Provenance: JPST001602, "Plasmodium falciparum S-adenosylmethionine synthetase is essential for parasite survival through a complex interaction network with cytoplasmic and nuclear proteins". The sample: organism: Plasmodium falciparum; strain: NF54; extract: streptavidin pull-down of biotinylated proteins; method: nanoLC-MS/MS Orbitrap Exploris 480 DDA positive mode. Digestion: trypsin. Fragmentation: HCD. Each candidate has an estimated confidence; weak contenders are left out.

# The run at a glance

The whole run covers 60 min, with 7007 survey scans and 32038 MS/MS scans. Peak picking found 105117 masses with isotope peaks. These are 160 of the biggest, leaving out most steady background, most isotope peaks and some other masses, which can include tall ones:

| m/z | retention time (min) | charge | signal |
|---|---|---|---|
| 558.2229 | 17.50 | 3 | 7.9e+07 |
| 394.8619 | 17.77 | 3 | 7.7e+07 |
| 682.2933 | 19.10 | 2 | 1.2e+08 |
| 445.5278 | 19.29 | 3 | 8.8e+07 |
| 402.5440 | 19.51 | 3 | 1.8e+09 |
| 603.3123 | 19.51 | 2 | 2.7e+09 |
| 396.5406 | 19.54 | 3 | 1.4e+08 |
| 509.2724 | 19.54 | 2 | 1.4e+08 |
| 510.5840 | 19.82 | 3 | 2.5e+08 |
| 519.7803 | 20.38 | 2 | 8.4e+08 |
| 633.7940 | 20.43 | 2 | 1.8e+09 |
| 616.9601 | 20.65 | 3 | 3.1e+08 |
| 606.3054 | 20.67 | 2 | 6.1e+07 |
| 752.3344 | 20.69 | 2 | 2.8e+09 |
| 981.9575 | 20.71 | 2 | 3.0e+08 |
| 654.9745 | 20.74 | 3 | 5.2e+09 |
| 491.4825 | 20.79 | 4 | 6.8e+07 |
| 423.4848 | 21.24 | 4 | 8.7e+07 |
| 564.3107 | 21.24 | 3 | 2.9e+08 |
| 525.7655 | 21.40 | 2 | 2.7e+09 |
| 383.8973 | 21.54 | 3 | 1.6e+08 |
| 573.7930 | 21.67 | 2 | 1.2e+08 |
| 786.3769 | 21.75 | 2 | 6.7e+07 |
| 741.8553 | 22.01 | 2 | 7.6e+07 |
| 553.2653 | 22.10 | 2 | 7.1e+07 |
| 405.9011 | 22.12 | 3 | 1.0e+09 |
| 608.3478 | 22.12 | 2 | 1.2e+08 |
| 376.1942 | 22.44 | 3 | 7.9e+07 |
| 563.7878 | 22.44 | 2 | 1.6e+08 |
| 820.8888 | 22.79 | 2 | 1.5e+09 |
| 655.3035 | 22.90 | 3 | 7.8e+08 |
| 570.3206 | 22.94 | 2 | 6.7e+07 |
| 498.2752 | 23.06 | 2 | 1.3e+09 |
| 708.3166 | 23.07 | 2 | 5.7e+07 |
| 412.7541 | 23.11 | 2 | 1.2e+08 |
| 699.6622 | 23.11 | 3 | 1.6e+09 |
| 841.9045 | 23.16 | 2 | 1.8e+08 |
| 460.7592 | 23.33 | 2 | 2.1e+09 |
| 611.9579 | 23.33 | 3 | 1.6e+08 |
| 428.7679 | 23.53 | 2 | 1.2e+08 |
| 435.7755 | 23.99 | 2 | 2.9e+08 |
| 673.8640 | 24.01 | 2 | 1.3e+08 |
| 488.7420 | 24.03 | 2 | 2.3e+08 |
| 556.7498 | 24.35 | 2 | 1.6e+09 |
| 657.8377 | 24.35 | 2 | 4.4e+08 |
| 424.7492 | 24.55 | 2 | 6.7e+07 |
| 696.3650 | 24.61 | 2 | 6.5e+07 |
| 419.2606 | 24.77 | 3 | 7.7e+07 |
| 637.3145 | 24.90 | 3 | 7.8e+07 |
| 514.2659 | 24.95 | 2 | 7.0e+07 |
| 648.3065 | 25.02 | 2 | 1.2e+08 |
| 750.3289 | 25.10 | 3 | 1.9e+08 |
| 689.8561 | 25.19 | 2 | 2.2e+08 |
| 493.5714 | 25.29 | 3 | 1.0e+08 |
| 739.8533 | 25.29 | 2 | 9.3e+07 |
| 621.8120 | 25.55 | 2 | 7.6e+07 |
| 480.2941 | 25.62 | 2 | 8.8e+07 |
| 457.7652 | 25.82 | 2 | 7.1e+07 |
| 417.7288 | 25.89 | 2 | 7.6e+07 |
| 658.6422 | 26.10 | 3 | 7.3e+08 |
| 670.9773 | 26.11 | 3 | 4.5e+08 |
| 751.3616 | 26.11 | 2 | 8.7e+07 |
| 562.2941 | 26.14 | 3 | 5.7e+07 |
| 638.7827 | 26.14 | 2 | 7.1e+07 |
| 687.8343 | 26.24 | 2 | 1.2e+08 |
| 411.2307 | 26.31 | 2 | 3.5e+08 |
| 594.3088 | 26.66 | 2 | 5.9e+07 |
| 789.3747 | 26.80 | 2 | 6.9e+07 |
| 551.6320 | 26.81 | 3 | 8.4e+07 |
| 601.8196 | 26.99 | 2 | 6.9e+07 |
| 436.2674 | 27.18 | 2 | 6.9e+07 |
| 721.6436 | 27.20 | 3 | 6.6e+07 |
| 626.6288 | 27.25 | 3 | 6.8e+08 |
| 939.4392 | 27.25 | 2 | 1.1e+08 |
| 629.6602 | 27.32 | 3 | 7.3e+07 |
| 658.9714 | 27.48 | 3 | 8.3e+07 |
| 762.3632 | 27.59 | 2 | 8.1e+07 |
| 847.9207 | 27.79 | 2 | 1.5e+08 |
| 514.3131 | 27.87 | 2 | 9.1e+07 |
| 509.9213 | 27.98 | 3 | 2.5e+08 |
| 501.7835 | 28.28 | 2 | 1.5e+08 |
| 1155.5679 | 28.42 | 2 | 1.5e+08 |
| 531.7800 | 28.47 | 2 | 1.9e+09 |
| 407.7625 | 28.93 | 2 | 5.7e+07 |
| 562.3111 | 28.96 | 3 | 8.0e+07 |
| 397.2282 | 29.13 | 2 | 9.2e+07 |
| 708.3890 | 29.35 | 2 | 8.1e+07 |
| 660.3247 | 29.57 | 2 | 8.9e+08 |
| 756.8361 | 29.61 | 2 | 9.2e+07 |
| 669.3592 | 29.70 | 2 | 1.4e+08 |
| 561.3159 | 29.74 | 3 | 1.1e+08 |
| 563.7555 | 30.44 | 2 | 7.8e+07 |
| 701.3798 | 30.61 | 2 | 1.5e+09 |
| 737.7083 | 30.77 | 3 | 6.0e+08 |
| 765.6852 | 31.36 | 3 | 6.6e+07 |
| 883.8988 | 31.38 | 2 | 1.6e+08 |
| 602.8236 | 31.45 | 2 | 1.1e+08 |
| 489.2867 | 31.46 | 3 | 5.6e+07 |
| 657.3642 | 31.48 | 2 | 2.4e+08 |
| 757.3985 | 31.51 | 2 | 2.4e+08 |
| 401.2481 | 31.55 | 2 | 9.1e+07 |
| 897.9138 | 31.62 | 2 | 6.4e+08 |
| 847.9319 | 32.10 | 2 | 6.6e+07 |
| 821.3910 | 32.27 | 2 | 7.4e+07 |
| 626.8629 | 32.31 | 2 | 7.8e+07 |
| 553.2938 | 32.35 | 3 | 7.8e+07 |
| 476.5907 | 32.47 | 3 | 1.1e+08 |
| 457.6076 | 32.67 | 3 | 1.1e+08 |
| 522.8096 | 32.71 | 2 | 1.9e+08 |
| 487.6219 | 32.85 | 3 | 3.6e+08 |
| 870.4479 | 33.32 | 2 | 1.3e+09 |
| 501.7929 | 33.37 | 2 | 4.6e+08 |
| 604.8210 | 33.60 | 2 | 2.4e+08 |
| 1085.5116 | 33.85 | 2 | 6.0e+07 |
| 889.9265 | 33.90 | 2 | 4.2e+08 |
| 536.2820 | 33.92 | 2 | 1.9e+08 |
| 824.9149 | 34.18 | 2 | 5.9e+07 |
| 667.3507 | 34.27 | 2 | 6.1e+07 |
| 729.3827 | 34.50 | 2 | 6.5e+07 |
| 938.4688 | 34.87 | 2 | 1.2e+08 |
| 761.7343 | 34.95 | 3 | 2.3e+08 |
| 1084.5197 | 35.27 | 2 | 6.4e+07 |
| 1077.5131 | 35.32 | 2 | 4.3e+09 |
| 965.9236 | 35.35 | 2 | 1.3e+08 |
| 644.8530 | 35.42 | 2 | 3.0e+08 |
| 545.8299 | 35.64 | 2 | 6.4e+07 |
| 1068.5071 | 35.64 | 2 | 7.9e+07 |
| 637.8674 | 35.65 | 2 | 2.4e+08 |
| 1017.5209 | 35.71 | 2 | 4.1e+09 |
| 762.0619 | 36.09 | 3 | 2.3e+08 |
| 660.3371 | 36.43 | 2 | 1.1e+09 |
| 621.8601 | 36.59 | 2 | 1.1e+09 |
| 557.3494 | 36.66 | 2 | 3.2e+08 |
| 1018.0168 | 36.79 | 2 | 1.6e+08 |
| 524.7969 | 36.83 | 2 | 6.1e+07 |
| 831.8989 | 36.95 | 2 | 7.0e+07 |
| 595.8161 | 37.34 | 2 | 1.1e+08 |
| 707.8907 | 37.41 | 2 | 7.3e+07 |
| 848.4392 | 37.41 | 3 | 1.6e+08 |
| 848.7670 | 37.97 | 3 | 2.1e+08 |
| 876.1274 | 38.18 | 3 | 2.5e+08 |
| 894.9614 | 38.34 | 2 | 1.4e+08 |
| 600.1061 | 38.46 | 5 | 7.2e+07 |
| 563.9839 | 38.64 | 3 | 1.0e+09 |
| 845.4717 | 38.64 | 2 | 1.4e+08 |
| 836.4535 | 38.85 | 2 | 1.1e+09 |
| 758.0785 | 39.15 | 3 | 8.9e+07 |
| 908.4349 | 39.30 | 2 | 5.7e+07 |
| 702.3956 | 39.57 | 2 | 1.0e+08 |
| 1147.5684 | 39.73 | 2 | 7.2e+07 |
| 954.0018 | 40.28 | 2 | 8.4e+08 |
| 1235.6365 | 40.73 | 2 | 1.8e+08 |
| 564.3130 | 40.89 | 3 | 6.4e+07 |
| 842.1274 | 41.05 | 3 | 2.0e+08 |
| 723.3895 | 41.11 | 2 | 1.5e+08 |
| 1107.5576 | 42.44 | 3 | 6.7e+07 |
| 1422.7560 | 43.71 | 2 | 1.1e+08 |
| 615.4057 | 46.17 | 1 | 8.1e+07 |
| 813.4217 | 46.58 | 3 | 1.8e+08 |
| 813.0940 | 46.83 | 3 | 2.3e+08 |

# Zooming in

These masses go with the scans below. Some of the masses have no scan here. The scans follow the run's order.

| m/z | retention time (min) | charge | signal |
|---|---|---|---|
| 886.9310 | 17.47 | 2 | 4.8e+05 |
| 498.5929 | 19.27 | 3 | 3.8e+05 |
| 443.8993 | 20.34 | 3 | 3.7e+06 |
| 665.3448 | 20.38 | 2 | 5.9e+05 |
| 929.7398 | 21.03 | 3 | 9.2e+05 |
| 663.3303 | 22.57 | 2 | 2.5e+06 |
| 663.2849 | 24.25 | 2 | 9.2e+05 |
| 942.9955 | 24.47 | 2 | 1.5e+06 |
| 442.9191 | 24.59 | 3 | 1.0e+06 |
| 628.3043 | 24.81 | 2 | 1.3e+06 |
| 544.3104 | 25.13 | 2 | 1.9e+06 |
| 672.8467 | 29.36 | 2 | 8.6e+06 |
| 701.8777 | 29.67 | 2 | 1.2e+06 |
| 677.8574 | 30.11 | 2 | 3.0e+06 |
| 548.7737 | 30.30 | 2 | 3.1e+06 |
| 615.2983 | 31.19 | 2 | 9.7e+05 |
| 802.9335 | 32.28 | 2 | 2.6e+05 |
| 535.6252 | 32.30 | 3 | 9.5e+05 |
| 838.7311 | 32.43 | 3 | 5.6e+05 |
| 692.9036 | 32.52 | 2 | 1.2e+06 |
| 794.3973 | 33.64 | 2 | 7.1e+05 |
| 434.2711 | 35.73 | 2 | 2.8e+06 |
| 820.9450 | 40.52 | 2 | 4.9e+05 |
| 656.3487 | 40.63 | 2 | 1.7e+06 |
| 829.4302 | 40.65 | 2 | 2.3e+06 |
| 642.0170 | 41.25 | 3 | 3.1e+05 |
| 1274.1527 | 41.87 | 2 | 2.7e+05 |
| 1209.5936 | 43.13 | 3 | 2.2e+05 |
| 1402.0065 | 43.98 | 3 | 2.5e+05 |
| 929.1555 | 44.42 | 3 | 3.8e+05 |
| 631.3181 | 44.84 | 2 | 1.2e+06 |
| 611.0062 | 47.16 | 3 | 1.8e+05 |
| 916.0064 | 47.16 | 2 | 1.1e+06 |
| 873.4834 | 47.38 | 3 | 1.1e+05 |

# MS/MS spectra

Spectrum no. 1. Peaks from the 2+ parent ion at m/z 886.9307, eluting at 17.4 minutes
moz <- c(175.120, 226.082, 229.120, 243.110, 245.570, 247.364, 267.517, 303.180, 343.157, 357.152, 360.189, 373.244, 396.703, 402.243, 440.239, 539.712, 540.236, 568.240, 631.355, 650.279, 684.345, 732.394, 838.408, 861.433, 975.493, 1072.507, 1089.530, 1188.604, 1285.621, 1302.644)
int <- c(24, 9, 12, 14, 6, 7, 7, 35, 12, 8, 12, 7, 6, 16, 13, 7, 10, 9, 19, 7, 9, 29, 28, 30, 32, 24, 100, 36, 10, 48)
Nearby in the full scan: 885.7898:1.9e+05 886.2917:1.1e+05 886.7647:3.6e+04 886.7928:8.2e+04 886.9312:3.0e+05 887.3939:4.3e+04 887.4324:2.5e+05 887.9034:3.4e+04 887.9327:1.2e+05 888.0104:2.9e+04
Assignments: 1089.530 = y9 | 1302.644 = y11 | 1188.604 = y10 | 975.493 = y8 | 861.433 = y7 | 732.394 = y6 | 175.120 = y1 | 1072.507 = y9-NH3 | 631.355 = y5 | 402.243 = y3 | 243.110 = int NQ | 343.157 = b3 | 229.120 = b2 | 1285.621 = y11-NH3 | 568.240 = b5-NH3 | 684.345 = b6 | 357.152 = int NQN
Proposed peptide: LDNQNVNNETTQNIR
Est. probability: 0.99

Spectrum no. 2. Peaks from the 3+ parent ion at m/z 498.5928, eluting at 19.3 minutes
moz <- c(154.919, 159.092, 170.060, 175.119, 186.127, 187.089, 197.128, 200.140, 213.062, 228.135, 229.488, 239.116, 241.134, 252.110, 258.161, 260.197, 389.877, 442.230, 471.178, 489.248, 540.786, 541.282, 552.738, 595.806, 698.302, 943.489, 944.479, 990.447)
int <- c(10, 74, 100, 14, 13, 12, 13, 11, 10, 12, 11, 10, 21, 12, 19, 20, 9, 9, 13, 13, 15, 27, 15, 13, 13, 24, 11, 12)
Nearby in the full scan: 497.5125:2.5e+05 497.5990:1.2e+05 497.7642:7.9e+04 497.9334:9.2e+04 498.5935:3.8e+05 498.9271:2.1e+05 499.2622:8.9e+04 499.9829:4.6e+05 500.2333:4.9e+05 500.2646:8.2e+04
Assignments: none
Proposed peptide: not identified

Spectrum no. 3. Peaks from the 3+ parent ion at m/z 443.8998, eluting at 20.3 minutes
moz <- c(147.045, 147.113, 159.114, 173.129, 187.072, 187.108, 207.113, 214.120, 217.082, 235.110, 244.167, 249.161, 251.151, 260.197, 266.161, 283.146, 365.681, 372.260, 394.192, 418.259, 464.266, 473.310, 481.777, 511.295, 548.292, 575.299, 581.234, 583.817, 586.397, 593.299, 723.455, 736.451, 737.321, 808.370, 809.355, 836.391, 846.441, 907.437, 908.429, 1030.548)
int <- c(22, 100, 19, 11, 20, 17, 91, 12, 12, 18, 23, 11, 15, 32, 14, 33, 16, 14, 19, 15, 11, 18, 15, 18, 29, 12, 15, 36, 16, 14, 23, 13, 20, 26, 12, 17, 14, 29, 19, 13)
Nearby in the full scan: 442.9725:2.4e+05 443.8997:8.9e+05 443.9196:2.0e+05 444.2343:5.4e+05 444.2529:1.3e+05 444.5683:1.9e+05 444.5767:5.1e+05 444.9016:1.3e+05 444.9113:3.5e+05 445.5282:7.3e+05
Assignments: 147.113 = y1 | 207.113 = a2 | 583.817 = y10^2 | 260.197 = y2 | 548.292 = y9^2 | 723.455 = y6 | 187.072 = int AD | 235.110 = b2 | 473.310 = y4 | 586.397 = y5 | 481.777 = y8-H2O^2 | 251.151 = int HI | 214.120 = int NV | 575.299 = y10-NH3^2 | 464.266 = int HINV
Proposed peptide: YADEQHINVIK
Est. probability: 0.99

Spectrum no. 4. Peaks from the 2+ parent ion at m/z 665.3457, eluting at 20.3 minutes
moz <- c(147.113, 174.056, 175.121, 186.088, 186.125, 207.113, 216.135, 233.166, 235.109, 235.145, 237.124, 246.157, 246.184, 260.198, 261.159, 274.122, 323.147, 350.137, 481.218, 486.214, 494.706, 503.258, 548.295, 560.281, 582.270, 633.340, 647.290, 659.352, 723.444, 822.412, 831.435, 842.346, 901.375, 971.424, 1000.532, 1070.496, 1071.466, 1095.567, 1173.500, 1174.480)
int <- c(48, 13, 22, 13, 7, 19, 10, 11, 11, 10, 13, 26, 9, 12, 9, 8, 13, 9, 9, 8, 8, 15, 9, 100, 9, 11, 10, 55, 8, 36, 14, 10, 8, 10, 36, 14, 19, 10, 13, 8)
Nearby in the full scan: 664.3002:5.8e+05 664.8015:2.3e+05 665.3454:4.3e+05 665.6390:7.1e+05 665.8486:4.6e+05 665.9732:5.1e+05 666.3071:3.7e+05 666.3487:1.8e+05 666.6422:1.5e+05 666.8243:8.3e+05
Same neutral mass as scan 3, at another charge and at about the same time. The peaks in common include that scan's b2, y1, y2, y6 and y9^2.
Assignments: 147.113 = y1 | 207.113 = a2 | 1070.496 = b9 | 260.198 = y2 | 235.109 = b2 | 971.424 = b8 | 1095.567 = y9 | 548.295 = y9^2 | 350.137 = b3 | 486.214 = b8^2 | 723.444 = y6
Proposed peptide: YADEQHINVIK
Est. probability: 0.99

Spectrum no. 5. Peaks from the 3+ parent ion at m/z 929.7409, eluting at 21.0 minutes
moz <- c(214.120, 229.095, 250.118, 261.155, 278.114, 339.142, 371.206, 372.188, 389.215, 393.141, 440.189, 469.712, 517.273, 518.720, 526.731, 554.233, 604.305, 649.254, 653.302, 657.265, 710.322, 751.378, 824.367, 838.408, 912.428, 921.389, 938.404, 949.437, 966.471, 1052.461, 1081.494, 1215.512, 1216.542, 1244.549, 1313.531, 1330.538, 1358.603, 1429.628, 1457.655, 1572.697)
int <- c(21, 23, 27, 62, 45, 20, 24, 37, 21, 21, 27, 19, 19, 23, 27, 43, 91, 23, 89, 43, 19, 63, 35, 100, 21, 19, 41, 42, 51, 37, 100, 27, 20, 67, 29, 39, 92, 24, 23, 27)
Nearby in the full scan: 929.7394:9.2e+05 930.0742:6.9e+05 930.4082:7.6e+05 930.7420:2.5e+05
Assignments: 1081.494 = y9 | 838.408 = y7 | 1358.603 = y11 | 604.305 = y5 | 653.302 = b6 | 1244.549 = y10 | 751.378 = y6 | 261.155 = y2 | 966.471 = y8 | 278.114 = int NY | 657.265 = b12-NH3^2 | 554.233 = b5 | 949.437 = y8-NH3 | 938.404 = b9 | 1330.538 = b12 | 372.188 = y3-NH3 | 1052.461 = b10 | 824.367 = b8 | 1313.531 = b12-NH3 | 1215.512 = b11 | 250.118 = int NY-CO | 526.731 = b10^2 | 440.189 = b4 | 1572.697 = y13 | 1429.628 = b13 | 371.206 = y3-H2O | 229.095 = int NN | 1457.655 = y12 | 214.120 = int NV | 389.215 = y3 | 393.141 = int NYD | 1216.542 = y21-NH3^2 | 339.142 = b3 | 710.322 = b7 | 517.273 = y4 | 921.389 = b9-NH3 | 469.712 = b9^2
Proposed peptide: NSHTNVGNNNYDVNYDQSFSQQNK
Est. probability: 0.99

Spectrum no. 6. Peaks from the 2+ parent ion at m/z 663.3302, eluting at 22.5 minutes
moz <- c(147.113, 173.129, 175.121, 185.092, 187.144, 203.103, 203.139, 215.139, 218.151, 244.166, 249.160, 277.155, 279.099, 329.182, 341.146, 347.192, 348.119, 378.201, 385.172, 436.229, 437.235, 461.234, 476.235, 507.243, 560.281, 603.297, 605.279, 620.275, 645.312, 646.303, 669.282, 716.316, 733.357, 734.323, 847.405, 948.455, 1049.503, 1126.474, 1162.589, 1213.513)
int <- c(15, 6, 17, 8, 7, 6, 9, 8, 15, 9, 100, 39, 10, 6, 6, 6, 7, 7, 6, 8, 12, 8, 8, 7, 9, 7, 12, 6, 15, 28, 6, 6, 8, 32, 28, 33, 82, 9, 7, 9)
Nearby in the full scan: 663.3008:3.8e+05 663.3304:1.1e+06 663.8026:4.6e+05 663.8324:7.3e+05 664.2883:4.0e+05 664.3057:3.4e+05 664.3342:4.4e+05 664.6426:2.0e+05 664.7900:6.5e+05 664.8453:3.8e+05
Assignments: 249.160 = a2 | 1049.503 = y9 | 277.155 = b2 | 948.455 = y8 | 734.323 = y6 | 847.405 = y7 | 218.151 = y2 | 147.113 = y1 | 605.279 = y5 | 215.139 = int LT | 476.235 = y4 | 185.092 = int TT-H2O | 187.144 = int LT-CO | 378.201 = b3 | 1162.589 = y10 | 716.316 = y6-H2O | 347.192 = y3 | 329.182 = y3-H2O | 203.103 = int TT
Proposed peptide: YLTTIEEEEAK
Est. probability: 0.99

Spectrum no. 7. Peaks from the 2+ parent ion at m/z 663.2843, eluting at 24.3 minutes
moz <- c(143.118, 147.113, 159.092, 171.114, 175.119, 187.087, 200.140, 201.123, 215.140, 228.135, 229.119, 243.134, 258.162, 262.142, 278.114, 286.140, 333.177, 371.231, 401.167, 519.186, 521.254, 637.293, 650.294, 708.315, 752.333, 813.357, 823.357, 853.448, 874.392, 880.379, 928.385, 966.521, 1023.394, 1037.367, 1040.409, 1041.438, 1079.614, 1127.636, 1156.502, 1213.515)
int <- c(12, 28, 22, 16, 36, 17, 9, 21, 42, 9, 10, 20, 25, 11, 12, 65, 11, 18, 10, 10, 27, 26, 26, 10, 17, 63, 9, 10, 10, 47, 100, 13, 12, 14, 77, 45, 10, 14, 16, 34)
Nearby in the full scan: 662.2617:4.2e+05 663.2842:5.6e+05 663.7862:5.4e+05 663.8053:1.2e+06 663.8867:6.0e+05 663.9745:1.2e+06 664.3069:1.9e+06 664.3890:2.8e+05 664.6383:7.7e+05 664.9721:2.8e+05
Assignments: 1040.409 = y9 | 880.379 = y8 | 175.119 = y1 | 637.293 = y5 | 258.162 = a2 | 159.092 = imm. W | 823.357 = y7
Proposed peptide: VWC(cam)GADAEFDR
Est. probability: 0.99
Looks chimeric with: LGDIDYESVC(cam)R, charge 2, m/z 663.81; its peaks: 171.114 = b2 | 286.140 = b3 | 650.294 = y5 | 813.357 = y6 | 928.385 = y7 | 1213.515 = y10

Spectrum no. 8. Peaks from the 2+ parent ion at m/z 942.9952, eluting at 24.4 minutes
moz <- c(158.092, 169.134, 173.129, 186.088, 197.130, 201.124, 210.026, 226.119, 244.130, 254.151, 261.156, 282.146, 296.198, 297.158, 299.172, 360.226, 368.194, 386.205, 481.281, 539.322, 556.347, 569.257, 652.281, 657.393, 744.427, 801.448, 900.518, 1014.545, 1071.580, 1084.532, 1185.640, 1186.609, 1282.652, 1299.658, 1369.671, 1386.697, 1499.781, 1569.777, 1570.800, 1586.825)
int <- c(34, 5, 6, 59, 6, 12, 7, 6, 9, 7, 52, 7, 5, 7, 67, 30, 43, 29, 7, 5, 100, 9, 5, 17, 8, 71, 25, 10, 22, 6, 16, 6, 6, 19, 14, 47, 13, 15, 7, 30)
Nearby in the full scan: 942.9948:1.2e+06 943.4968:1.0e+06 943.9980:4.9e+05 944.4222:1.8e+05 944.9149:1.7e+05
Assignments: 556.347 = y5 | 801.448 = y8 | 299.172 = b3 | 186.088 = b2 | 261.156 = y2 | 1386.697 = y14 | 368.194 = b4-H2O | 158.092 = a2 | 1586.825 = y16 | 360.226 = y3 | 386.205 = b4 | 900.518 = y9 | 1071.580 = y11 | 1299.658 = y13 | 657.393 = y6 | 1569.777 = y16-NH3 | 1369.671 = y14-NH3 | 1499.781 = y15 | 201.124 = int IS | 244.130 = y2-NH3 | 744.427 = y7 | 282.146 = b3-NH3 | 481.281 = b5-H2O | 173.129 = int IS-CO | 1282.652 = y13-NH3 | 1084.532 = b11 | 197.130 = int PV | 296.198 = int PVV | 539.322 = y5-NH3 | 169.134 = int PV-CO
Proposed peptide: NAISLSNNGNVGSTPVVNK
Est. probability: 0.99

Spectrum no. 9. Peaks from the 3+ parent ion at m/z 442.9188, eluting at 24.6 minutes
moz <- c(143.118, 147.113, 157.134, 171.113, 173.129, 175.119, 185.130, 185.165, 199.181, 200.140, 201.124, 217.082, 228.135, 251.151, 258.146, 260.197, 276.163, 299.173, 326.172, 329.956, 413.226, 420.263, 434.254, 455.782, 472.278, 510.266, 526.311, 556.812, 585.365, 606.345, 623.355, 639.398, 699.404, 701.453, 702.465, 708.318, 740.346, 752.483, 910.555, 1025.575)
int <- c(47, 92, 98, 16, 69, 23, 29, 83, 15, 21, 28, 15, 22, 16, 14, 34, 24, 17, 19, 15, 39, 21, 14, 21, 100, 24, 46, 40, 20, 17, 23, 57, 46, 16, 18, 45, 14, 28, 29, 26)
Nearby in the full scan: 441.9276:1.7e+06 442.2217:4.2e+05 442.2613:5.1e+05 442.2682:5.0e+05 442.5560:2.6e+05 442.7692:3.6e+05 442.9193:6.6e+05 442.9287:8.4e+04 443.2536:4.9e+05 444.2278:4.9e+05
Assignments: 173.129 = a2 | 639.398 = y5 | 526.311 = y4 | 413.226 = y3 | 910.555 = y8 | 752.483 = y6 | 201.124 = b2 | 1025.575 = y9 | 276.163 = y2 | 175.119 = y1 | 455.782 = y8^2
Proposed peptide: ISTDGTIILHTR
Est. probability: 0.99

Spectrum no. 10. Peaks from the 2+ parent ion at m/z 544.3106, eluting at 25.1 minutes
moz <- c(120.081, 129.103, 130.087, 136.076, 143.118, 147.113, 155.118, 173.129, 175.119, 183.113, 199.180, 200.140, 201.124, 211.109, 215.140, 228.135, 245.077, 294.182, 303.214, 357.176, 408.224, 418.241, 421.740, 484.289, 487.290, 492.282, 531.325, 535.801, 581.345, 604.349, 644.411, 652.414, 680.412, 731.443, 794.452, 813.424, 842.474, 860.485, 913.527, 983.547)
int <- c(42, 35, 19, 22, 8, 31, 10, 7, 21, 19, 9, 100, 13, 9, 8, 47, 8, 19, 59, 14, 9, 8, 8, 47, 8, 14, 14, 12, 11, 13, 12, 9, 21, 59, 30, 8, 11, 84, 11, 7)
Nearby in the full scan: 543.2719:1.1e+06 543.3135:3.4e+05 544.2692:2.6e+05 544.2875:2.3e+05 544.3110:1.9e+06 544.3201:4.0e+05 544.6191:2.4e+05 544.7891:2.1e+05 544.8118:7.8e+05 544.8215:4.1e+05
Assignments: 200.140 = a2 | 860.485 = y7 | 731.443 = y6 | 303.214 = y2 | 228.135 = b2 | 175.119 = y1 | 183.113 = int SL-H2O | 531.325 = y4 | 357.176 = b3 | 201.124 = int SL | 535.801 = parent-NH3^2 | 644.411 = y5 | 842.474 = y7-H2O | 211.109 = b2-NH3 | 418.241 = y3 | 421.740 = y7-H2O^2 | 487.290 = y8^2 | 173.129 = int SL-CO
Proposed peptide: NLESLIDKR
Est. probability: 0.99
Looks chimeric with: LRVDPVNFK, charge 2, m/z 544.32; its peaks: 147.113 = y1 | 294.182 = y2 | 408.224 = y3 | 484.289 = b4 | 581.345 = b5 | 604.349 = y5 | 680.412 = b6 | 794.452 = b7

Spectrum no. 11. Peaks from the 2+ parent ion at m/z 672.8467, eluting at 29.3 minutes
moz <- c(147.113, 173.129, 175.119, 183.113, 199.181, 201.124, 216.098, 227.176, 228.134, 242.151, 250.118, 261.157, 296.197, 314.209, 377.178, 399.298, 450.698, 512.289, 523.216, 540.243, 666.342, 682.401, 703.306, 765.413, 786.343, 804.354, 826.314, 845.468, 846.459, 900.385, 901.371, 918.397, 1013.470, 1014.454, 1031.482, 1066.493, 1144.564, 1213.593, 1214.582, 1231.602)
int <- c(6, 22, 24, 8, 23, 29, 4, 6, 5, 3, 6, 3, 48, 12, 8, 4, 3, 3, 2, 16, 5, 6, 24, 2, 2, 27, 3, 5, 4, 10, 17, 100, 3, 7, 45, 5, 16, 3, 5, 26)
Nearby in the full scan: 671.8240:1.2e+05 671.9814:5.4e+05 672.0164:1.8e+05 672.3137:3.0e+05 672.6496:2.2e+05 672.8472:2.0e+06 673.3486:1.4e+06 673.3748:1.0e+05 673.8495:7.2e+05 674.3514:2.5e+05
Assignments: 918.397 = y7 | 296.197 = b3-H2O | 1031.482 = y8 | 201.124 = b2 | 804.354 = y6 | 1231.602 = y10 | 703.306 = y5 | 175.119 = y1 | 199.181 = int LI-CO | 173.129 = a2 | 901.371 = y7-NH3 | 1144.564 = y9 | 540.243 = y4 | 314.209 = b3 | 900.385 = y7-H2O | 183.113 = b2-H2O | 377.178 = y3 | 1014.454 = y8-NH3 | 227.176 = int LI | 228.134 = int IN | 1214.582 = y10-NH3 | 216.098 = int NT | 1013.470 = y8-H2O | 450.698 = y7-H2O^2 | 1213.593 = y10-H2O | 523.216 = y4-NH3 | 786.343 = y6-H2O
Proposed peptide: ISLINTYYSDR
Est. probability: 0.99

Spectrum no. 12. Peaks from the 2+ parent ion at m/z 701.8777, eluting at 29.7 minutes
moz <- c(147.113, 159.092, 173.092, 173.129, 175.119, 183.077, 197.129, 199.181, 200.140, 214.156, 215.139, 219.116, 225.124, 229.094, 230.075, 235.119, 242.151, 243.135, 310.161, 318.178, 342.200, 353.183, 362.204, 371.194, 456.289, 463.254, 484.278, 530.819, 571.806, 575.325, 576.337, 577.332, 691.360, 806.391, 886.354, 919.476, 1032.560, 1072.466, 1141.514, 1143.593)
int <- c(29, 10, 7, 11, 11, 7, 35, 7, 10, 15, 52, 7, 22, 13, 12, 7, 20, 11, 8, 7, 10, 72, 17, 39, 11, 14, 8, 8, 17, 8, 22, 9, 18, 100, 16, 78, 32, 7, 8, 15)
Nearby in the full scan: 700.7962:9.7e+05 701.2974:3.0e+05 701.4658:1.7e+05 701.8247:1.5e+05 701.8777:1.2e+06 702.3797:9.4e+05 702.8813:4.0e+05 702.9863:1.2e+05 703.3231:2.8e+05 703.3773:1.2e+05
Assignments: 806.391 = y7 | 919.476 = y8 | 353.183 = b3-H2O | 215.139 = a2 | 371.194 = b3 | 1032.560 = y9 | 147.113 = y1 | 576.337 = y5 | 225.124 = b2-H2O | 242.151 = int IQ | 691.360 = y6 | 571.806 = y10-H2O^2 | 362.204 = y3 | 1143.593 = y10-NH3 | 214.156 = int IQ-CO | 463.254 = y4 | 243.135 = b2 | 484.278 = b4
Proposed peptide: EIQILN(deam)DLTSQK
Est. probability: 0.99

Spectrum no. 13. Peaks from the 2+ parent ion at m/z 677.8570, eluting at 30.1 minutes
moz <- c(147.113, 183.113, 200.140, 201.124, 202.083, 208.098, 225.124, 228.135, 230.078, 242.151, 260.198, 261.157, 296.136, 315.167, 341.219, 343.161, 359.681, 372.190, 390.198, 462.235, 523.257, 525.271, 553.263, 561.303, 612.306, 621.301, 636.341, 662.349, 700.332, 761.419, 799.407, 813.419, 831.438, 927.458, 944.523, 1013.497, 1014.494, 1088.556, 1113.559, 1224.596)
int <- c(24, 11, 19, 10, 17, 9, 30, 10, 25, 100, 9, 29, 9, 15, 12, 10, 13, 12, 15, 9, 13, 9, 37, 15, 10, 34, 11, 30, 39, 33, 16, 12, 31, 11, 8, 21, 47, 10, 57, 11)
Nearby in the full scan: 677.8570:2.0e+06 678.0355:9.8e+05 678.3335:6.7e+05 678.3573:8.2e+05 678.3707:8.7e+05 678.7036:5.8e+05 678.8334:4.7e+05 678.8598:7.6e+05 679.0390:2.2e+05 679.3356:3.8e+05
Assignments: 242.151 = b2 | 1113.559 = y9 | 1014.494 = y8 | 700.332 = y5 | 553.263 = y4 | 225.124 = b2-NH3 | 261.157 = y2 | 147.113 = y1 | 200.140 = int QV-CO | 202.083 = int SN | 315.167 = int QVS | 390.198 = y3 | 372.190 = y3-H2O | 813.419 = y6 | 341.219 = b3 | 927.458 = y7 | 1224.596 = y10-NH3 | 228.135 = int QV | 612.306 = y10-H2O^2 | 525.271 = b5-NH3 | 462.235 = int SNIF
Proposed peptide: IQVSNIFYENK
Est. probability: 0.99
Looks chimeric with: SAHPDIPIIGGNVVTSQQAK, charge 3, m/z 678.04; its peaks: 296.136 = b3 | 561.303 = y5 | 621.301 = b6 | 662.349 = y6 | 761.419 = y7 | 831.438 = b8 | 944.523 = b9

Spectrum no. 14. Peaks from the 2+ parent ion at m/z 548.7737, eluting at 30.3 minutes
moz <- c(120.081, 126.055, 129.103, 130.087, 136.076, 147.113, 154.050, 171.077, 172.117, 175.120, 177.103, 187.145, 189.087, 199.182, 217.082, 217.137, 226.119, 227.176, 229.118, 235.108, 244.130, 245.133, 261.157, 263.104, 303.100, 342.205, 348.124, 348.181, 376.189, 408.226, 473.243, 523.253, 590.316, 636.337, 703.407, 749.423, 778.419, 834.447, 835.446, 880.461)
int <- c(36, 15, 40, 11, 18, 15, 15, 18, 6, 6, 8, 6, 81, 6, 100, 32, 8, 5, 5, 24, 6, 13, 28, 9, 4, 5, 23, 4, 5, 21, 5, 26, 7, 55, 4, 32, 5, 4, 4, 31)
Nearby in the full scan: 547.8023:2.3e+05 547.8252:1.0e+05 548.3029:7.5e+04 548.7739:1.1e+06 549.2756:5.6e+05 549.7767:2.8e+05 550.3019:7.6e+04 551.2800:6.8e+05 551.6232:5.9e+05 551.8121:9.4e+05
Assignments: 217.082 = b2 | 189.087 = a2 | 636.337 = y5 | 129.103 = y1-H2O | 120.081 = imm. F | 749.423 = y6 | 217.137 = int MI-CO | 880.461 = y7 | 261.157 = y2 | 523.253 = y4 | 235.108 = int DF-CO | 348.124 = b3 | 408.226 = y3 | 147.113 = y1 | 245.133 = int MI | 130.087 = y1-NH3 | 263.104 = int DF | 244.130 = y2-NH3 | 199.182 = int IL-CO | 473.243 = int MILD | 376.189 = int LDF | 342.205 = int ILD | 227.176 = int IL | 229.118 = int LD
Proposed peptide: SEMILDFNK
Est. probability: 0.99

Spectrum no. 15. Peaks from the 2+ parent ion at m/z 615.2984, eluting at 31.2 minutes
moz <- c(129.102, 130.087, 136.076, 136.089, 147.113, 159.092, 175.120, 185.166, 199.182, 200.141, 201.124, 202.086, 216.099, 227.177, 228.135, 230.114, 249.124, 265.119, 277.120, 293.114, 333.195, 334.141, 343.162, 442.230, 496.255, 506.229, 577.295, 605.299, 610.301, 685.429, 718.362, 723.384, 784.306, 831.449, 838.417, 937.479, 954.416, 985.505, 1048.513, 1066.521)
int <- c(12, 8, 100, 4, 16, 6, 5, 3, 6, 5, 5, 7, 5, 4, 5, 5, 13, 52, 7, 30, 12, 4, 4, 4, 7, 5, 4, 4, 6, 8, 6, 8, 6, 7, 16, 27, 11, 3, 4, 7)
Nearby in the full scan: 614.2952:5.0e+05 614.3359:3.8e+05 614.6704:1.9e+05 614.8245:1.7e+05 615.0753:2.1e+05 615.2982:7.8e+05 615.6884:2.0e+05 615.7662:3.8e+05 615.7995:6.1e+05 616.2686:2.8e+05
Assignments: 136.076 = imm. Y | 265.119 = a2 | 293.114 = b2 | 937.479 = y7 | 838.417 = y6 | 147.113 = y1 | 333.195 = y2 | 129.102 = y1-H2O | 130.087 = y1-NH3 | 723.384 = y5 | 496.255 = y3 | 1066.521 = y8 | 159.092 = imm. W | 610.301 = y4 | 506.229 = int DLNY | 200.141 = int LN-CO | 228.135 = int LN | 343.162 = int DLN | 1048.513 = y8-H2O | 442.230 = int VDLN
Proposed peptide: YEVDLNYWK
Est. probability: 0.99

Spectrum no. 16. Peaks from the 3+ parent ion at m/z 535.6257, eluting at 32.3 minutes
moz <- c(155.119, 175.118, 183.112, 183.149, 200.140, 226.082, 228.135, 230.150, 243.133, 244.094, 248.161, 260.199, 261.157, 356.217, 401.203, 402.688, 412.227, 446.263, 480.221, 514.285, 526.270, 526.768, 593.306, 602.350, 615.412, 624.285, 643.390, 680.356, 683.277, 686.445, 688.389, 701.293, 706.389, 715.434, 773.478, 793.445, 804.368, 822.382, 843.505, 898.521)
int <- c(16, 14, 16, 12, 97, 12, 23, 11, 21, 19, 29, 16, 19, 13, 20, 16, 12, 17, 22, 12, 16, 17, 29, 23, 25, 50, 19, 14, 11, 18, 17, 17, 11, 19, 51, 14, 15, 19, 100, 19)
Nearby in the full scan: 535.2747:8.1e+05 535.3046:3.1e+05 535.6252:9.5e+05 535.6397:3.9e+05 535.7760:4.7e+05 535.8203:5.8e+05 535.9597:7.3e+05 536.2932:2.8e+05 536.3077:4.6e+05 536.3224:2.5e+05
Assignments: 773.478 = y7 | 615.412 = y5 | 686.445 = y6 | 701.293 = b6-H2O | 260.199 = y2 | 230.150 = a2
Proposed peptide: EKC(cam)EATLSALEIIK
Est. probability: 0.90

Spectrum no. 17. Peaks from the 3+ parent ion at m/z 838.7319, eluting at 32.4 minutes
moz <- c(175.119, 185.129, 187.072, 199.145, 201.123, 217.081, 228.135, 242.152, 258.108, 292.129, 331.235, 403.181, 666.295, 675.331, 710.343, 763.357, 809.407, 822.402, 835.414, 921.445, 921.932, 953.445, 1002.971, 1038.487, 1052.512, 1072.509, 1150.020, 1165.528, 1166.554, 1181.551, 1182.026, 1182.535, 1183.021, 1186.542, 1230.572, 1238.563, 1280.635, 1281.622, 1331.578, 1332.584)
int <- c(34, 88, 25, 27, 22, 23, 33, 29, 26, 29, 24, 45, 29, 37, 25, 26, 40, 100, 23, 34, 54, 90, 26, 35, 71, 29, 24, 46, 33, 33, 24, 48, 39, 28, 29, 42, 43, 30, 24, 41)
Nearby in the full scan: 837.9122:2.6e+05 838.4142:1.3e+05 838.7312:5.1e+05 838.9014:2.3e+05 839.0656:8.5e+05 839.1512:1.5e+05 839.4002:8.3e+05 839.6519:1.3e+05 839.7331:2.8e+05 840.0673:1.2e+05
Assignments: 822.402 = y7 | 953.445 = y8 | 1052.512 = y9 | 675.331 = y6 | 1181.551 = y10 | 1072.509 = b9 | 199.145 = b2 | 331.235 = y3 | 1150.020 = y19-NH3^2
Proposed peptide: VVQEETKEENFEVMFNDDALK
Est. probability: 0.90

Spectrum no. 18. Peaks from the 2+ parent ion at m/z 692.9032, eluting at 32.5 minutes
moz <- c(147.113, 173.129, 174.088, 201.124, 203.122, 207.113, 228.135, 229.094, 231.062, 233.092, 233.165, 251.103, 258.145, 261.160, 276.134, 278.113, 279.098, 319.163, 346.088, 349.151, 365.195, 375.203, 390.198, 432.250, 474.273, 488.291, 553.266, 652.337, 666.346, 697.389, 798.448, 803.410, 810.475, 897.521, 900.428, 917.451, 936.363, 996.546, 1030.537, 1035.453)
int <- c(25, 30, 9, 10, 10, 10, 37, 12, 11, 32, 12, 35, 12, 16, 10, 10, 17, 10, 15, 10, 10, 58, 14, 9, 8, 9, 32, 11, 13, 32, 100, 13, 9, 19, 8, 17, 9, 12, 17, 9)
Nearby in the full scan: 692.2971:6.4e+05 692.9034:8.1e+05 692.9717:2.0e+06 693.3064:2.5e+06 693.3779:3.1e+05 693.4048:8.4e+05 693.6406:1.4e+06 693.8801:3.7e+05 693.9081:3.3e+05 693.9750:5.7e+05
Assignments: 798.448 = y8 | 375.203 = b3 | 228.135 = b2 | 147.113 = y1 | 897.521 = y9 | 488.291 = b4 | 474.273 = int NFLV
Proposed peptide: INFLVPGNQGVVK
Est. probability: 0.90
Looks chimeric with: YDDDYNNFLNHLYNEK, charge 3, m/z 692.97; its peaks: 279.098 = b2 | 390.198 = y3 | 553.266 = y4 | 666.346 = y5 | 803.410 = y6 | 917.451 = y7 | 1030.537 = y8

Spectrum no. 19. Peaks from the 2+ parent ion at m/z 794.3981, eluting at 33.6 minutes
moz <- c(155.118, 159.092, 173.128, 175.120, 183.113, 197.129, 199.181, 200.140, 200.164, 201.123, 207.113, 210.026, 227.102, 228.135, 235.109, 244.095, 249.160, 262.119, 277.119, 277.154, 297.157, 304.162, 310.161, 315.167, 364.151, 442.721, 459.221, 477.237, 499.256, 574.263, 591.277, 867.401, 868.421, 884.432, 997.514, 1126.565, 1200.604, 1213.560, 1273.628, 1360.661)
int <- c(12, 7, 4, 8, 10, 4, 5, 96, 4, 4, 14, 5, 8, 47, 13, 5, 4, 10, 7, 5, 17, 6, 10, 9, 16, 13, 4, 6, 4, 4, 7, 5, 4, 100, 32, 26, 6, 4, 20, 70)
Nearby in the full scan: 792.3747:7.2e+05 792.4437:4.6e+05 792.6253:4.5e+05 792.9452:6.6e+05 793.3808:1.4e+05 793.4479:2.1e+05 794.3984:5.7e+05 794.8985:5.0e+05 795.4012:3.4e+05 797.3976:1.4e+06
Assignments: 884.432 = y5 | 200.140 = a2 | 1360.661 = y9 | 228.135 = b2 | 997.514 = y6 | 1126.565 = y7 | 1273.628 = y8 | 297.157 = b3-H2O | 364.151 = int SFE | 207.113 = int SF-CO | 235.109 = int SF | 442.721 = y5^2 | 183.113 = int IS-H2O | 315.167 = b3 | 175.120 = y1 | 591.277 = b5 | 277.119 = int FE | 304.162 = y2 | 477.237 = int ISFE | 867.401 = y5-NH3 | 499.256 = y6^2 | 201.123 = int IS | 173.128 = int IS-CO
Proposed peptide: NISFELPK(bio)EER
Est. probability: 0.90

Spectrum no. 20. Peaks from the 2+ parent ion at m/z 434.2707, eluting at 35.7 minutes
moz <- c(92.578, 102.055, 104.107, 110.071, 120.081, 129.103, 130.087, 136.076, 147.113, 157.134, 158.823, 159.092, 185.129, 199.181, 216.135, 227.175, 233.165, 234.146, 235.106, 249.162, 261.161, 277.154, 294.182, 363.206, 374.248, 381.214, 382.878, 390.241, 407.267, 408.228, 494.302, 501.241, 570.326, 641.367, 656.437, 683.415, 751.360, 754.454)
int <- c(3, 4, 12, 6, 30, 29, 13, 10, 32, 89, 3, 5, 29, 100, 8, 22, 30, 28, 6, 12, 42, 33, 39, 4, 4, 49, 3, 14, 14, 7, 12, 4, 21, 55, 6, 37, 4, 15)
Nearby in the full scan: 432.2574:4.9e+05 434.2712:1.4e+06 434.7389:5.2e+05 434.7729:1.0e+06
Assignments: 199.181 = a2 | 641.367 = y5 | 381.214 = y3 | 261.161 = int IF | 147.113 = y1 | 233.165 = int IF-CO | 120.081 = imm. F | 129.103 = y1-H2O | 234.146 = y2 | 227.175 = b2 | 754.454 = y6 | 130.087 = y1-NH3 | 494.302 = y4 | 216.135 = y2-H2O | 408.228 = int FIF | 235.106 = int FS | 363.206 = y3-H2O | 374.248 = b3
Proposed peptide: IIFIFSK
Est. probability: 0.98

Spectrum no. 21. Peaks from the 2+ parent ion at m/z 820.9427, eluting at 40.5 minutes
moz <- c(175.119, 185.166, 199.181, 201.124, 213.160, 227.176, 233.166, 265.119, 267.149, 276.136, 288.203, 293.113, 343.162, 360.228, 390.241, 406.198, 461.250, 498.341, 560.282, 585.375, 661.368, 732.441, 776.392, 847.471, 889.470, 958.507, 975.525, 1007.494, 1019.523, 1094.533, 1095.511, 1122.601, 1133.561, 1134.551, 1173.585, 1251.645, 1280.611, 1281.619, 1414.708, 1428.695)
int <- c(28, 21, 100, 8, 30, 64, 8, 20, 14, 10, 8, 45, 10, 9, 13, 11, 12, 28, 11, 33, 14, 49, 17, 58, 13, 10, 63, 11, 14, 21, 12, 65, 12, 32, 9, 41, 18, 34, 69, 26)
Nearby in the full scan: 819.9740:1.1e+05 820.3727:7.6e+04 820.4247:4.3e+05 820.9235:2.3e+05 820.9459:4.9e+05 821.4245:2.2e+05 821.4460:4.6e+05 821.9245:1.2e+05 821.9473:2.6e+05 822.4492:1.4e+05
Assignments: 199.181 = a2 | 1414.708 = y11 | 1122.601 = y9 | 227.176 = b2 | 975.525 = y8 | 847.471 = y7 | 732.441 = y6 | 293.113 = int YE | 1251.645 = y10 | 585.375 = y5 | 175.119 = y1 | 498.341 = y4 | 265.119 = int YE-CO | 776.392 = b6-H2O | 390.241 = b3 | 406.198 = int IYE | 958.507 = y8-NH3 | 276.136 = int FQ | 288.203 = y2
Proposed peptide: IIYEFQDFSPILR
Est. probability: 0.99

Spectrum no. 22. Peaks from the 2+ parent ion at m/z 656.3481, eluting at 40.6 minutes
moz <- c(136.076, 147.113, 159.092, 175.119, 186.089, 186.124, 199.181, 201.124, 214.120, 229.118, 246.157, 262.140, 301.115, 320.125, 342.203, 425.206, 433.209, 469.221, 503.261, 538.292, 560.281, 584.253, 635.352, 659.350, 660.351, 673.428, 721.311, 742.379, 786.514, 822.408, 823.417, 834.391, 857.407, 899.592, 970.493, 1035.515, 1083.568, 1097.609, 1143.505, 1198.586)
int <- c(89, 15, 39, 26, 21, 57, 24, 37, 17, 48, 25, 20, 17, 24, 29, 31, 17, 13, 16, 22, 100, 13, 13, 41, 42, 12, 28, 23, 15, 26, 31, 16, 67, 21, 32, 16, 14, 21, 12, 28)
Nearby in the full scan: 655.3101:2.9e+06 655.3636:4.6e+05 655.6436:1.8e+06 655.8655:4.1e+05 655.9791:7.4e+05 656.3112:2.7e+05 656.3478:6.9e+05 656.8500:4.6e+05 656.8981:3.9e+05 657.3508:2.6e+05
Assignments: 136.076 = imm. Y | 857.407 = y7 | 229.118 = b2 | 201.124 = a2 | 970.493 = y8 | 425.206 = y3 | 342.203 = b3 | 1198.586 = y10 | 320.125 = int DGF | 742.379 = y6 | 538.292 = y4 | 262.140 = y2 | 433.209 = int IDGF | 147.113 = y1 | 1083.568 = y9
Proposed peptide: LDLIDGFLYDK
Est. probability: 0.99
Looks chimeric with: NAHSATTWSGQYVGGAEAR, charge 3, m/z 654.98; its peaks: 175.119 = y1 | 186.089 = b2 | 246.157 = y2 | 503.261 = y5 | 560.281 = y6 | 659.350 = y7 | 822.408 = y8

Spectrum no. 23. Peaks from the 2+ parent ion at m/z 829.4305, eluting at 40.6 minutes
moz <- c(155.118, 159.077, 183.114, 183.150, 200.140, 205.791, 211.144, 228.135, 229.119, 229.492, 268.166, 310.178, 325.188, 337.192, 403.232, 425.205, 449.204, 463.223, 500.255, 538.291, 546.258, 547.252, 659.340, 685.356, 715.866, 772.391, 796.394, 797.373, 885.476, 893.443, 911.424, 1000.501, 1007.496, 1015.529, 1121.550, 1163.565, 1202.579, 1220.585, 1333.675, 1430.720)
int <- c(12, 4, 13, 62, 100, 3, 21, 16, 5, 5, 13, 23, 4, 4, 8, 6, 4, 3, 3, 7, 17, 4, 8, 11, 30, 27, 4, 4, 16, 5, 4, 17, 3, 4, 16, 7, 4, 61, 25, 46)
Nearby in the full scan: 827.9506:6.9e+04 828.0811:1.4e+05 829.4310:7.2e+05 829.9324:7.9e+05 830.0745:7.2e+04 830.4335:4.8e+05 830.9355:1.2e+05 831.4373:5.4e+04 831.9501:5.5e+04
Assignments: 200.140 = a2 | 183.150 = int IP-CO | 1220.585 = y10 | 1430.720 = y12 | 715.866 = y12^2 | 772.391 = y6 | 1333.675 = y11 | 310.178 = y2 | 211.144 = int IP | 546.258 = int PLGYD | 1000.501 = y8 | 228.135 = b2 | 885.476 = y7 | 268.166 = int PLG | 685.356 = y5 | 659.340 = int PLGYDI | 538.291 = y4 | 1163.565 = y9 | 425.205 = y3 | 229.119 = int DI | 325.188 = b3 | 449.204 = int LGYD | 1202.579 = y10-H2O | 463.223 = int DISF
Proposed peptide: NIPLGYDISFLDYK
Est. probability: 0.99

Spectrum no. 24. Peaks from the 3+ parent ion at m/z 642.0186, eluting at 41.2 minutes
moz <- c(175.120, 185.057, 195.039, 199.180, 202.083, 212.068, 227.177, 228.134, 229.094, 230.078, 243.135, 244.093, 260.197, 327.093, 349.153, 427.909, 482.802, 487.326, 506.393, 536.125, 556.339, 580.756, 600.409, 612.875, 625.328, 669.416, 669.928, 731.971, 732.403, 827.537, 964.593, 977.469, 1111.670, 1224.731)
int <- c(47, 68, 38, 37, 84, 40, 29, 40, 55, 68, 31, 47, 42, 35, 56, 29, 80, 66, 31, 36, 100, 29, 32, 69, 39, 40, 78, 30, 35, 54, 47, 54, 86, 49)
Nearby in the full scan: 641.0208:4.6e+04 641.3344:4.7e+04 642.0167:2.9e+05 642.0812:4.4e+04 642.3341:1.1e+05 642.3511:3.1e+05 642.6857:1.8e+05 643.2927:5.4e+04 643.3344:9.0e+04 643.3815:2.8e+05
Assignments: 556.339 = y9^2 | 1111.670 = y9 | 202.083 = a2 | 482.802 = y8^2 | 612.875 = y10^2 | 230.078 = b2 | 487.326 = y4 | 229.094 = int NN | 827.537 = y7 | 1224.731 = y10 | 964.593 = y8 | 244.093 = int NE | 260.197 = y2 | 669.416 = y11^2 | 212.068 = b2-H2O | 228.134 = int NL | 199.180 = int II-CO | 327.093 = b3-NH3 | 600.409 = y5 | 243.135 = int EI | 227.177 = int II
Proposed peptide: DNNNEIIFHNLLLNLK
Est. probability: 0.99

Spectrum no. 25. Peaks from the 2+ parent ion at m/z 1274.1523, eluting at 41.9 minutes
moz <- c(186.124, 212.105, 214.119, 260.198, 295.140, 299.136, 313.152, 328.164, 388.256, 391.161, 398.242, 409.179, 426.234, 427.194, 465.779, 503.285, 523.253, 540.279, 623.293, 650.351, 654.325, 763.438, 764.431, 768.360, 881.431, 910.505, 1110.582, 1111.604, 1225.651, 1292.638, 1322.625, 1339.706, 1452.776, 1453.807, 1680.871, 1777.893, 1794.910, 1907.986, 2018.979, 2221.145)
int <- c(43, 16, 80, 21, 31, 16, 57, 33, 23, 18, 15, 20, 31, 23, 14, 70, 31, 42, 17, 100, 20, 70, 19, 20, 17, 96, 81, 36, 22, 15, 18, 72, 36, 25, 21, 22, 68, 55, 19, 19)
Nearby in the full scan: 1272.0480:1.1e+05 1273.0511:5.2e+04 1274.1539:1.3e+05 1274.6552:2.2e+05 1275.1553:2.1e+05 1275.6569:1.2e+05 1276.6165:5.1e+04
Assignments: 650.351 = y5 | 910.505 = y7 | 1110.582 = y19^2 | 214.119 = b2 | 1339.706 = y11 | 763.438 = y6 | 503.285 = y4 | 1794.910 = y15 | 313.152 = int PSQ | 1907.986 = y16 | 186.124 = a2 | 540.279 = int PSQIN | 1452.776 = y12 | 328.164 = b3 | 523.253 = int FLFD | 295.140 = int PSQ-H2O | 426.234 = int PSQI | 388.256 = y3 | 427.194 = int NPSQ | 1225.651 = y10 | 1777.893 = y15-NH3 | 260.198 = y2 | 1680.871 = y14 | 654.325 = int PSQINN | 391.161 = int FDQ | 299.136 = int NPS | 212.105 = int NP
Proposed peptide: NVNPSQINNNINDSIFLFDQLK
Est. probability: 0.99

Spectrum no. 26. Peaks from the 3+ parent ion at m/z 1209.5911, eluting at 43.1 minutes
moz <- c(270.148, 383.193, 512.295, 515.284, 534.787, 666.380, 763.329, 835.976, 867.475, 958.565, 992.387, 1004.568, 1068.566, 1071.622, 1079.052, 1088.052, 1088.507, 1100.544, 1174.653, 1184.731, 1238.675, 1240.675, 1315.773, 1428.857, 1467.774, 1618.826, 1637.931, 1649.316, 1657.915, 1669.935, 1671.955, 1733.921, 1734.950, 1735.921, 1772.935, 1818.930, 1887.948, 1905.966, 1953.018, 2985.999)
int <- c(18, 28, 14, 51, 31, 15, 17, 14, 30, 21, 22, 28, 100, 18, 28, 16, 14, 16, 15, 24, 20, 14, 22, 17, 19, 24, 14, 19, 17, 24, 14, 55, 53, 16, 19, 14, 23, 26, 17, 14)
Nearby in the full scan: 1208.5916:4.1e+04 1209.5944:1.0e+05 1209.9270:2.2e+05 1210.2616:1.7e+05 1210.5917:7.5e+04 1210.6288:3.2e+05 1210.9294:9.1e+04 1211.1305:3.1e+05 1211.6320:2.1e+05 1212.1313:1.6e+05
Assignments: 1068.566 = y9 | 534.787 = y9^2 | 867.475 = y16^2 | 1004.568 = y9-CH4SO | 383.193 = int PGID | 1669.935 = y16-CH4SO | 1238.675 = y11 | 512.295 = y4
Proposed peptide: NDTPC(cam)GSTVGSMVAANLSMPGIDIGIPQLAM(ox)HSIR
Est. probability: 0.60

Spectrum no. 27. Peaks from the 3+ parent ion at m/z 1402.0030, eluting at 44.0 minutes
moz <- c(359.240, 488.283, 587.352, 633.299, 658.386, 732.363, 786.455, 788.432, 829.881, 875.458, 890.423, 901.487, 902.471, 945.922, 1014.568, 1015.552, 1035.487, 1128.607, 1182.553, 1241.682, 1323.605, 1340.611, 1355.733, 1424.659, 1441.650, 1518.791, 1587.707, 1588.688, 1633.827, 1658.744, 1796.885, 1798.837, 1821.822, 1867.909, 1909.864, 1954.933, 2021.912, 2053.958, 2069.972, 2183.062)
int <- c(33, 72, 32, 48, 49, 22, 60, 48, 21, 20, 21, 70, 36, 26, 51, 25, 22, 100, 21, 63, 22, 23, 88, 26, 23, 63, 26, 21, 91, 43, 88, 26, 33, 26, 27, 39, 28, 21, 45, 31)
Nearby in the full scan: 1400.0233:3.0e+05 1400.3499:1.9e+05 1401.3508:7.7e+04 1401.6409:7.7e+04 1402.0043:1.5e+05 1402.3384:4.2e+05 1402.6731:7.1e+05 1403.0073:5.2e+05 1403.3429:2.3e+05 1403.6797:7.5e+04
Assignments: 1128.607 = y10 | 1633.827 = y14 | 1796.885 = y15 | 1355.733 = y12 | 488.283 = y4 | 901.487 = y8 | 1518.791 = y13 | 1241.682 = y11 | 786.455 = y7 | 1014.568 = y9 | 658.386 = y6 | 788.432 = b7 | 2069.972 = y18 | 1658.744 = b16 | 1954.933 = y17 | 1821.822 = b17 | 359.240 = y3 | 587.352 = y5 | 2183.062 = y19 | 2021.912 = b19 | 945.922 = b18-H2O^2 | 1867.909 = y16 | 1587.707 = b15 | 1424.659 = b14 | 1323.605 = b13 | 1035.487 = b9 | 890.423 = y15-NH3^2 | 829.881 = b16^2 | 875.458 = b8
Proposed peptide: KVEGNLFSC(cam)GSGSTYAYSILDSAYDYNLNLDQAVELAR
Est. probability: 0.99

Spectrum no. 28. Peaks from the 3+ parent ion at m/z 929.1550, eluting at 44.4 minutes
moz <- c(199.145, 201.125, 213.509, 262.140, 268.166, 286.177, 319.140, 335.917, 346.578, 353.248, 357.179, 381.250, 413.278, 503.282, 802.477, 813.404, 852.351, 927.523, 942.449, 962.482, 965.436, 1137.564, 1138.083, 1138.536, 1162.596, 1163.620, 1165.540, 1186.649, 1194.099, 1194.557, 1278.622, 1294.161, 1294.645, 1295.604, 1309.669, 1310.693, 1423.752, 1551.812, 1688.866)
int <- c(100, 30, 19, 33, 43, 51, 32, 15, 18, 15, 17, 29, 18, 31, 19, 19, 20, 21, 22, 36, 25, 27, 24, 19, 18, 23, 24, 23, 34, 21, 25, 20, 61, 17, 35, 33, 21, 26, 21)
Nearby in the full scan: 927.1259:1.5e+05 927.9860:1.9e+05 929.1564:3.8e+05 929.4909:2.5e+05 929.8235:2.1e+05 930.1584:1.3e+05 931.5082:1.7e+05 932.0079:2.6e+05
Assignments: 199.145 = b2 | 286.177 = b3 | 268.166 = b3-H2O | 1309.669 = y11 | 1194.099 = y20^2 | 262.140 = y2 | 503.282 = y4 | 201.125 = int SL | 381.250 = b4-H2O | 1137.564 = y19^2 | 1551.812 = y13 | 1688.866 = y14 | 1294.161 = y22^2 | 802.477 = y7 | 413.278 = int VSLL | 1162.596 = y10 | 357.179 = int LNE
Proposed peptide: VVSLLNEENVHEIFSIC(cam)SLVQIDK
Est. probability: 0.99

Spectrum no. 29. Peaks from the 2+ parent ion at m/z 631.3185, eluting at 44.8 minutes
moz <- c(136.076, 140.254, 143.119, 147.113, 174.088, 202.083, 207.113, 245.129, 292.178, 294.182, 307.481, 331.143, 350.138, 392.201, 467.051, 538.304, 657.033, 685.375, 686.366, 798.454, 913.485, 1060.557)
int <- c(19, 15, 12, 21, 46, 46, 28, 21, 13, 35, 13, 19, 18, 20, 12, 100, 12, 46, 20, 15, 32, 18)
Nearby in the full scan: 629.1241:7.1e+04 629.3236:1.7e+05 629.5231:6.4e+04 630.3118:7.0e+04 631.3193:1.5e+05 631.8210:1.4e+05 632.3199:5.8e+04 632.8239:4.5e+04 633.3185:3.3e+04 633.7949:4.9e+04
Assignments: 538.304 = y4 | 685.375 = y5 | 174.088 = a2 | 202.083 = b2 | 294.182 = y2 | 913.485 = y7 | 147.113 = y1 | 245.129 = int FP | 392.201 = int FPF | 331.143 = b3-H2O | 1060.557 = y8 | 350.138 = int SFD | 798.454 = y6
Proposed peptide: NSFDIFPFFK
Est. probability: 0.99

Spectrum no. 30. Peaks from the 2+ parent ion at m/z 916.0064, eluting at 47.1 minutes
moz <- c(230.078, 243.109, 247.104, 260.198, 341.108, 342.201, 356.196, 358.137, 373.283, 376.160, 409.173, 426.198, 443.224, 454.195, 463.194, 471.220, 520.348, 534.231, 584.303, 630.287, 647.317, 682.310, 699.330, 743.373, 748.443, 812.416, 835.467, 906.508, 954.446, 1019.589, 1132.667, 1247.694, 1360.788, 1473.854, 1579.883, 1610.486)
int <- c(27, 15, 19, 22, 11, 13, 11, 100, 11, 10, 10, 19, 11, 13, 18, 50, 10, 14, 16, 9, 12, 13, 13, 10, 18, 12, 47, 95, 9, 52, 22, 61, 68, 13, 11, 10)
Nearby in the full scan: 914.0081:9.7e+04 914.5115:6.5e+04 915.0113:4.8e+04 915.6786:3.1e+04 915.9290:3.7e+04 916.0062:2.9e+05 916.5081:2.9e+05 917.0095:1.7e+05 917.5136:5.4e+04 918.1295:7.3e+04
Assignments: 358.137 = b3 | 906.508 = y8 | 1360.788 = y12 | 1247.694 = y11 | 1019.589 = y9 | 471.220 = b4 | 835.467 = y7 | 230.078 = b2 | 1132.667 = y10 | 260.198 = y2 | 748.443 = y6 | 463.194 = int SNNF | 584.303 = b5 | 243.109 = int NQ | 1473.854 = y13 | 342.201 = int ILD | 682.310 = b6-NH3 | 454.195 = b4-NH3 | 699.330 = b6 | 812.416 = b7 | 373.283 = y3 | 341.108 = b3-NH3 | 443.224 = a4 | 520.348 = y4 | 376.160 = int NNF
Proposed peptide: DNQILDLIASNNFILK
Est. probability: 0.99

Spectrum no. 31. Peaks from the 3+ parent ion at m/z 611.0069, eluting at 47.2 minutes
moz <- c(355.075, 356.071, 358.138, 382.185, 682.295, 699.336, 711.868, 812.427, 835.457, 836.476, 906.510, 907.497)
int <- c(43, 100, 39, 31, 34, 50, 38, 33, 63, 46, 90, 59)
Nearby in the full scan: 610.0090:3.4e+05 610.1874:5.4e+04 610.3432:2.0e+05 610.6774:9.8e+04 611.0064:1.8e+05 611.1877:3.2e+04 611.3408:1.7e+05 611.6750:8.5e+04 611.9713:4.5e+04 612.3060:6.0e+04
The same neutral mass as scan 30, at another charge and at about the same time. The peaks in common include scan 30's b3, b6, b7 and y8.
Assignments: 906.510 = y8 | 907.497 = b8-H2O | 699.336 = b6 | 358.138 = b3 | 812.427 = b7
Proposed peptide: DNQILDLIASNNFILK
Est. probability: 0.90

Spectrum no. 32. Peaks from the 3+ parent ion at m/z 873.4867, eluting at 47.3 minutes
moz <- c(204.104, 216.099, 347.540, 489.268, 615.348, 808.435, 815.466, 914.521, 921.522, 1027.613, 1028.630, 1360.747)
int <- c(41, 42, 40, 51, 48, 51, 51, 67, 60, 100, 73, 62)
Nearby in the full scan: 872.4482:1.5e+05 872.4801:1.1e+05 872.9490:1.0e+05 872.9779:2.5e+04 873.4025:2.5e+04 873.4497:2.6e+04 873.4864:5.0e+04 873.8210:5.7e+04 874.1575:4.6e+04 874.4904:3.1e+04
Assignments: 1027.613 = y9 | 914.521 = y8 | 921.522 = b8 | 808.435 = b7 | 489.268 = y4 | 815.466 = y7 | 216.099 = int NT
Proposed peptide: HPYISPLINNNTNILVNVLNDLK
Est. probability: 0.90

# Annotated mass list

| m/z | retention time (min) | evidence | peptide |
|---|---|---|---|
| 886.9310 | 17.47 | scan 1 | LDNQNVNNETTQNIR |
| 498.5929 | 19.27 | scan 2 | unknown |
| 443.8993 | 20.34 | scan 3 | YADEQHINVIK |
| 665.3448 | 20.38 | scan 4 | YADEQHINVIK |
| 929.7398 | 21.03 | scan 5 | NSHTNVGNNNYDVNYDQSFSQQNK |
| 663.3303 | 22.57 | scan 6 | YLTTIEEEEAK |
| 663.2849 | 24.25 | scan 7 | VWC(cam)GADAEFDR |
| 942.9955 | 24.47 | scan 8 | NAISLSNNGNVGSTPVVNK |
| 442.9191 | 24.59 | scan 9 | ISTDGTIILHTR |
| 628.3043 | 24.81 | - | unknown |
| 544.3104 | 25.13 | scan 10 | NLESLIDKR |
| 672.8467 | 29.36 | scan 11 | ISLINTYYSDR |
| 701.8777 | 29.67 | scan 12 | EIQILN(deam)DLTSQK |
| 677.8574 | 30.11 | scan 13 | IQVSNIFYENK |
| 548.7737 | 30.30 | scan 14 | SEMILDFNK |
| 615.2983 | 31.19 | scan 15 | YEVDLNYWK |
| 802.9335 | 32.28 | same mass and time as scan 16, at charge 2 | EKC(cam)EATLSALEIIK |
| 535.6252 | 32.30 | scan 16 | EKC(cam)EATLSALEIIK |
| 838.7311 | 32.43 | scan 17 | VVQEETKEENFEVMFNDDALK |
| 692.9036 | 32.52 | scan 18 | INFLVPGNQGVVK |
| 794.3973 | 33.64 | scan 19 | NISFELPK(bio)EER |
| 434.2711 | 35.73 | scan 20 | IIFIFSK |
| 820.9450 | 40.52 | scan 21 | IIYEFQDFSPILR |
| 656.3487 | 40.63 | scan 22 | LDLIDGFLYDK |
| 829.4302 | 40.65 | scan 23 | NIPLGYDISFLDYK |
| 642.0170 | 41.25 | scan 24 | DNNNEIIFHNLLLNLK |
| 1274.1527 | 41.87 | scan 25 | NVNPSQINNNINDSIFLFDQLK |
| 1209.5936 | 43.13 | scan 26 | NDTPC(cam)GSTVGSMVAANLSMPGIDIGIPQLAM(ox)HSIR (uncertain) |
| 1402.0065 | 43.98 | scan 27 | KVEGNLFSC(cam)GSGSTYAYSILDSAYDYNLNLDQAVELAR |
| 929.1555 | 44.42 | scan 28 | VVSLLNEENVHEIFSIC(cam)SLVQIDK |
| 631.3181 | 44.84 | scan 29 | NSFDIFPFFK |
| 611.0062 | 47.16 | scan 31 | DNQILDLIASNNFILK |
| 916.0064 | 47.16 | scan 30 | DNQILDLIASNNFILK |
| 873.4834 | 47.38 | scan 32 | HPYISPLINNNTNILVNVLNDLK |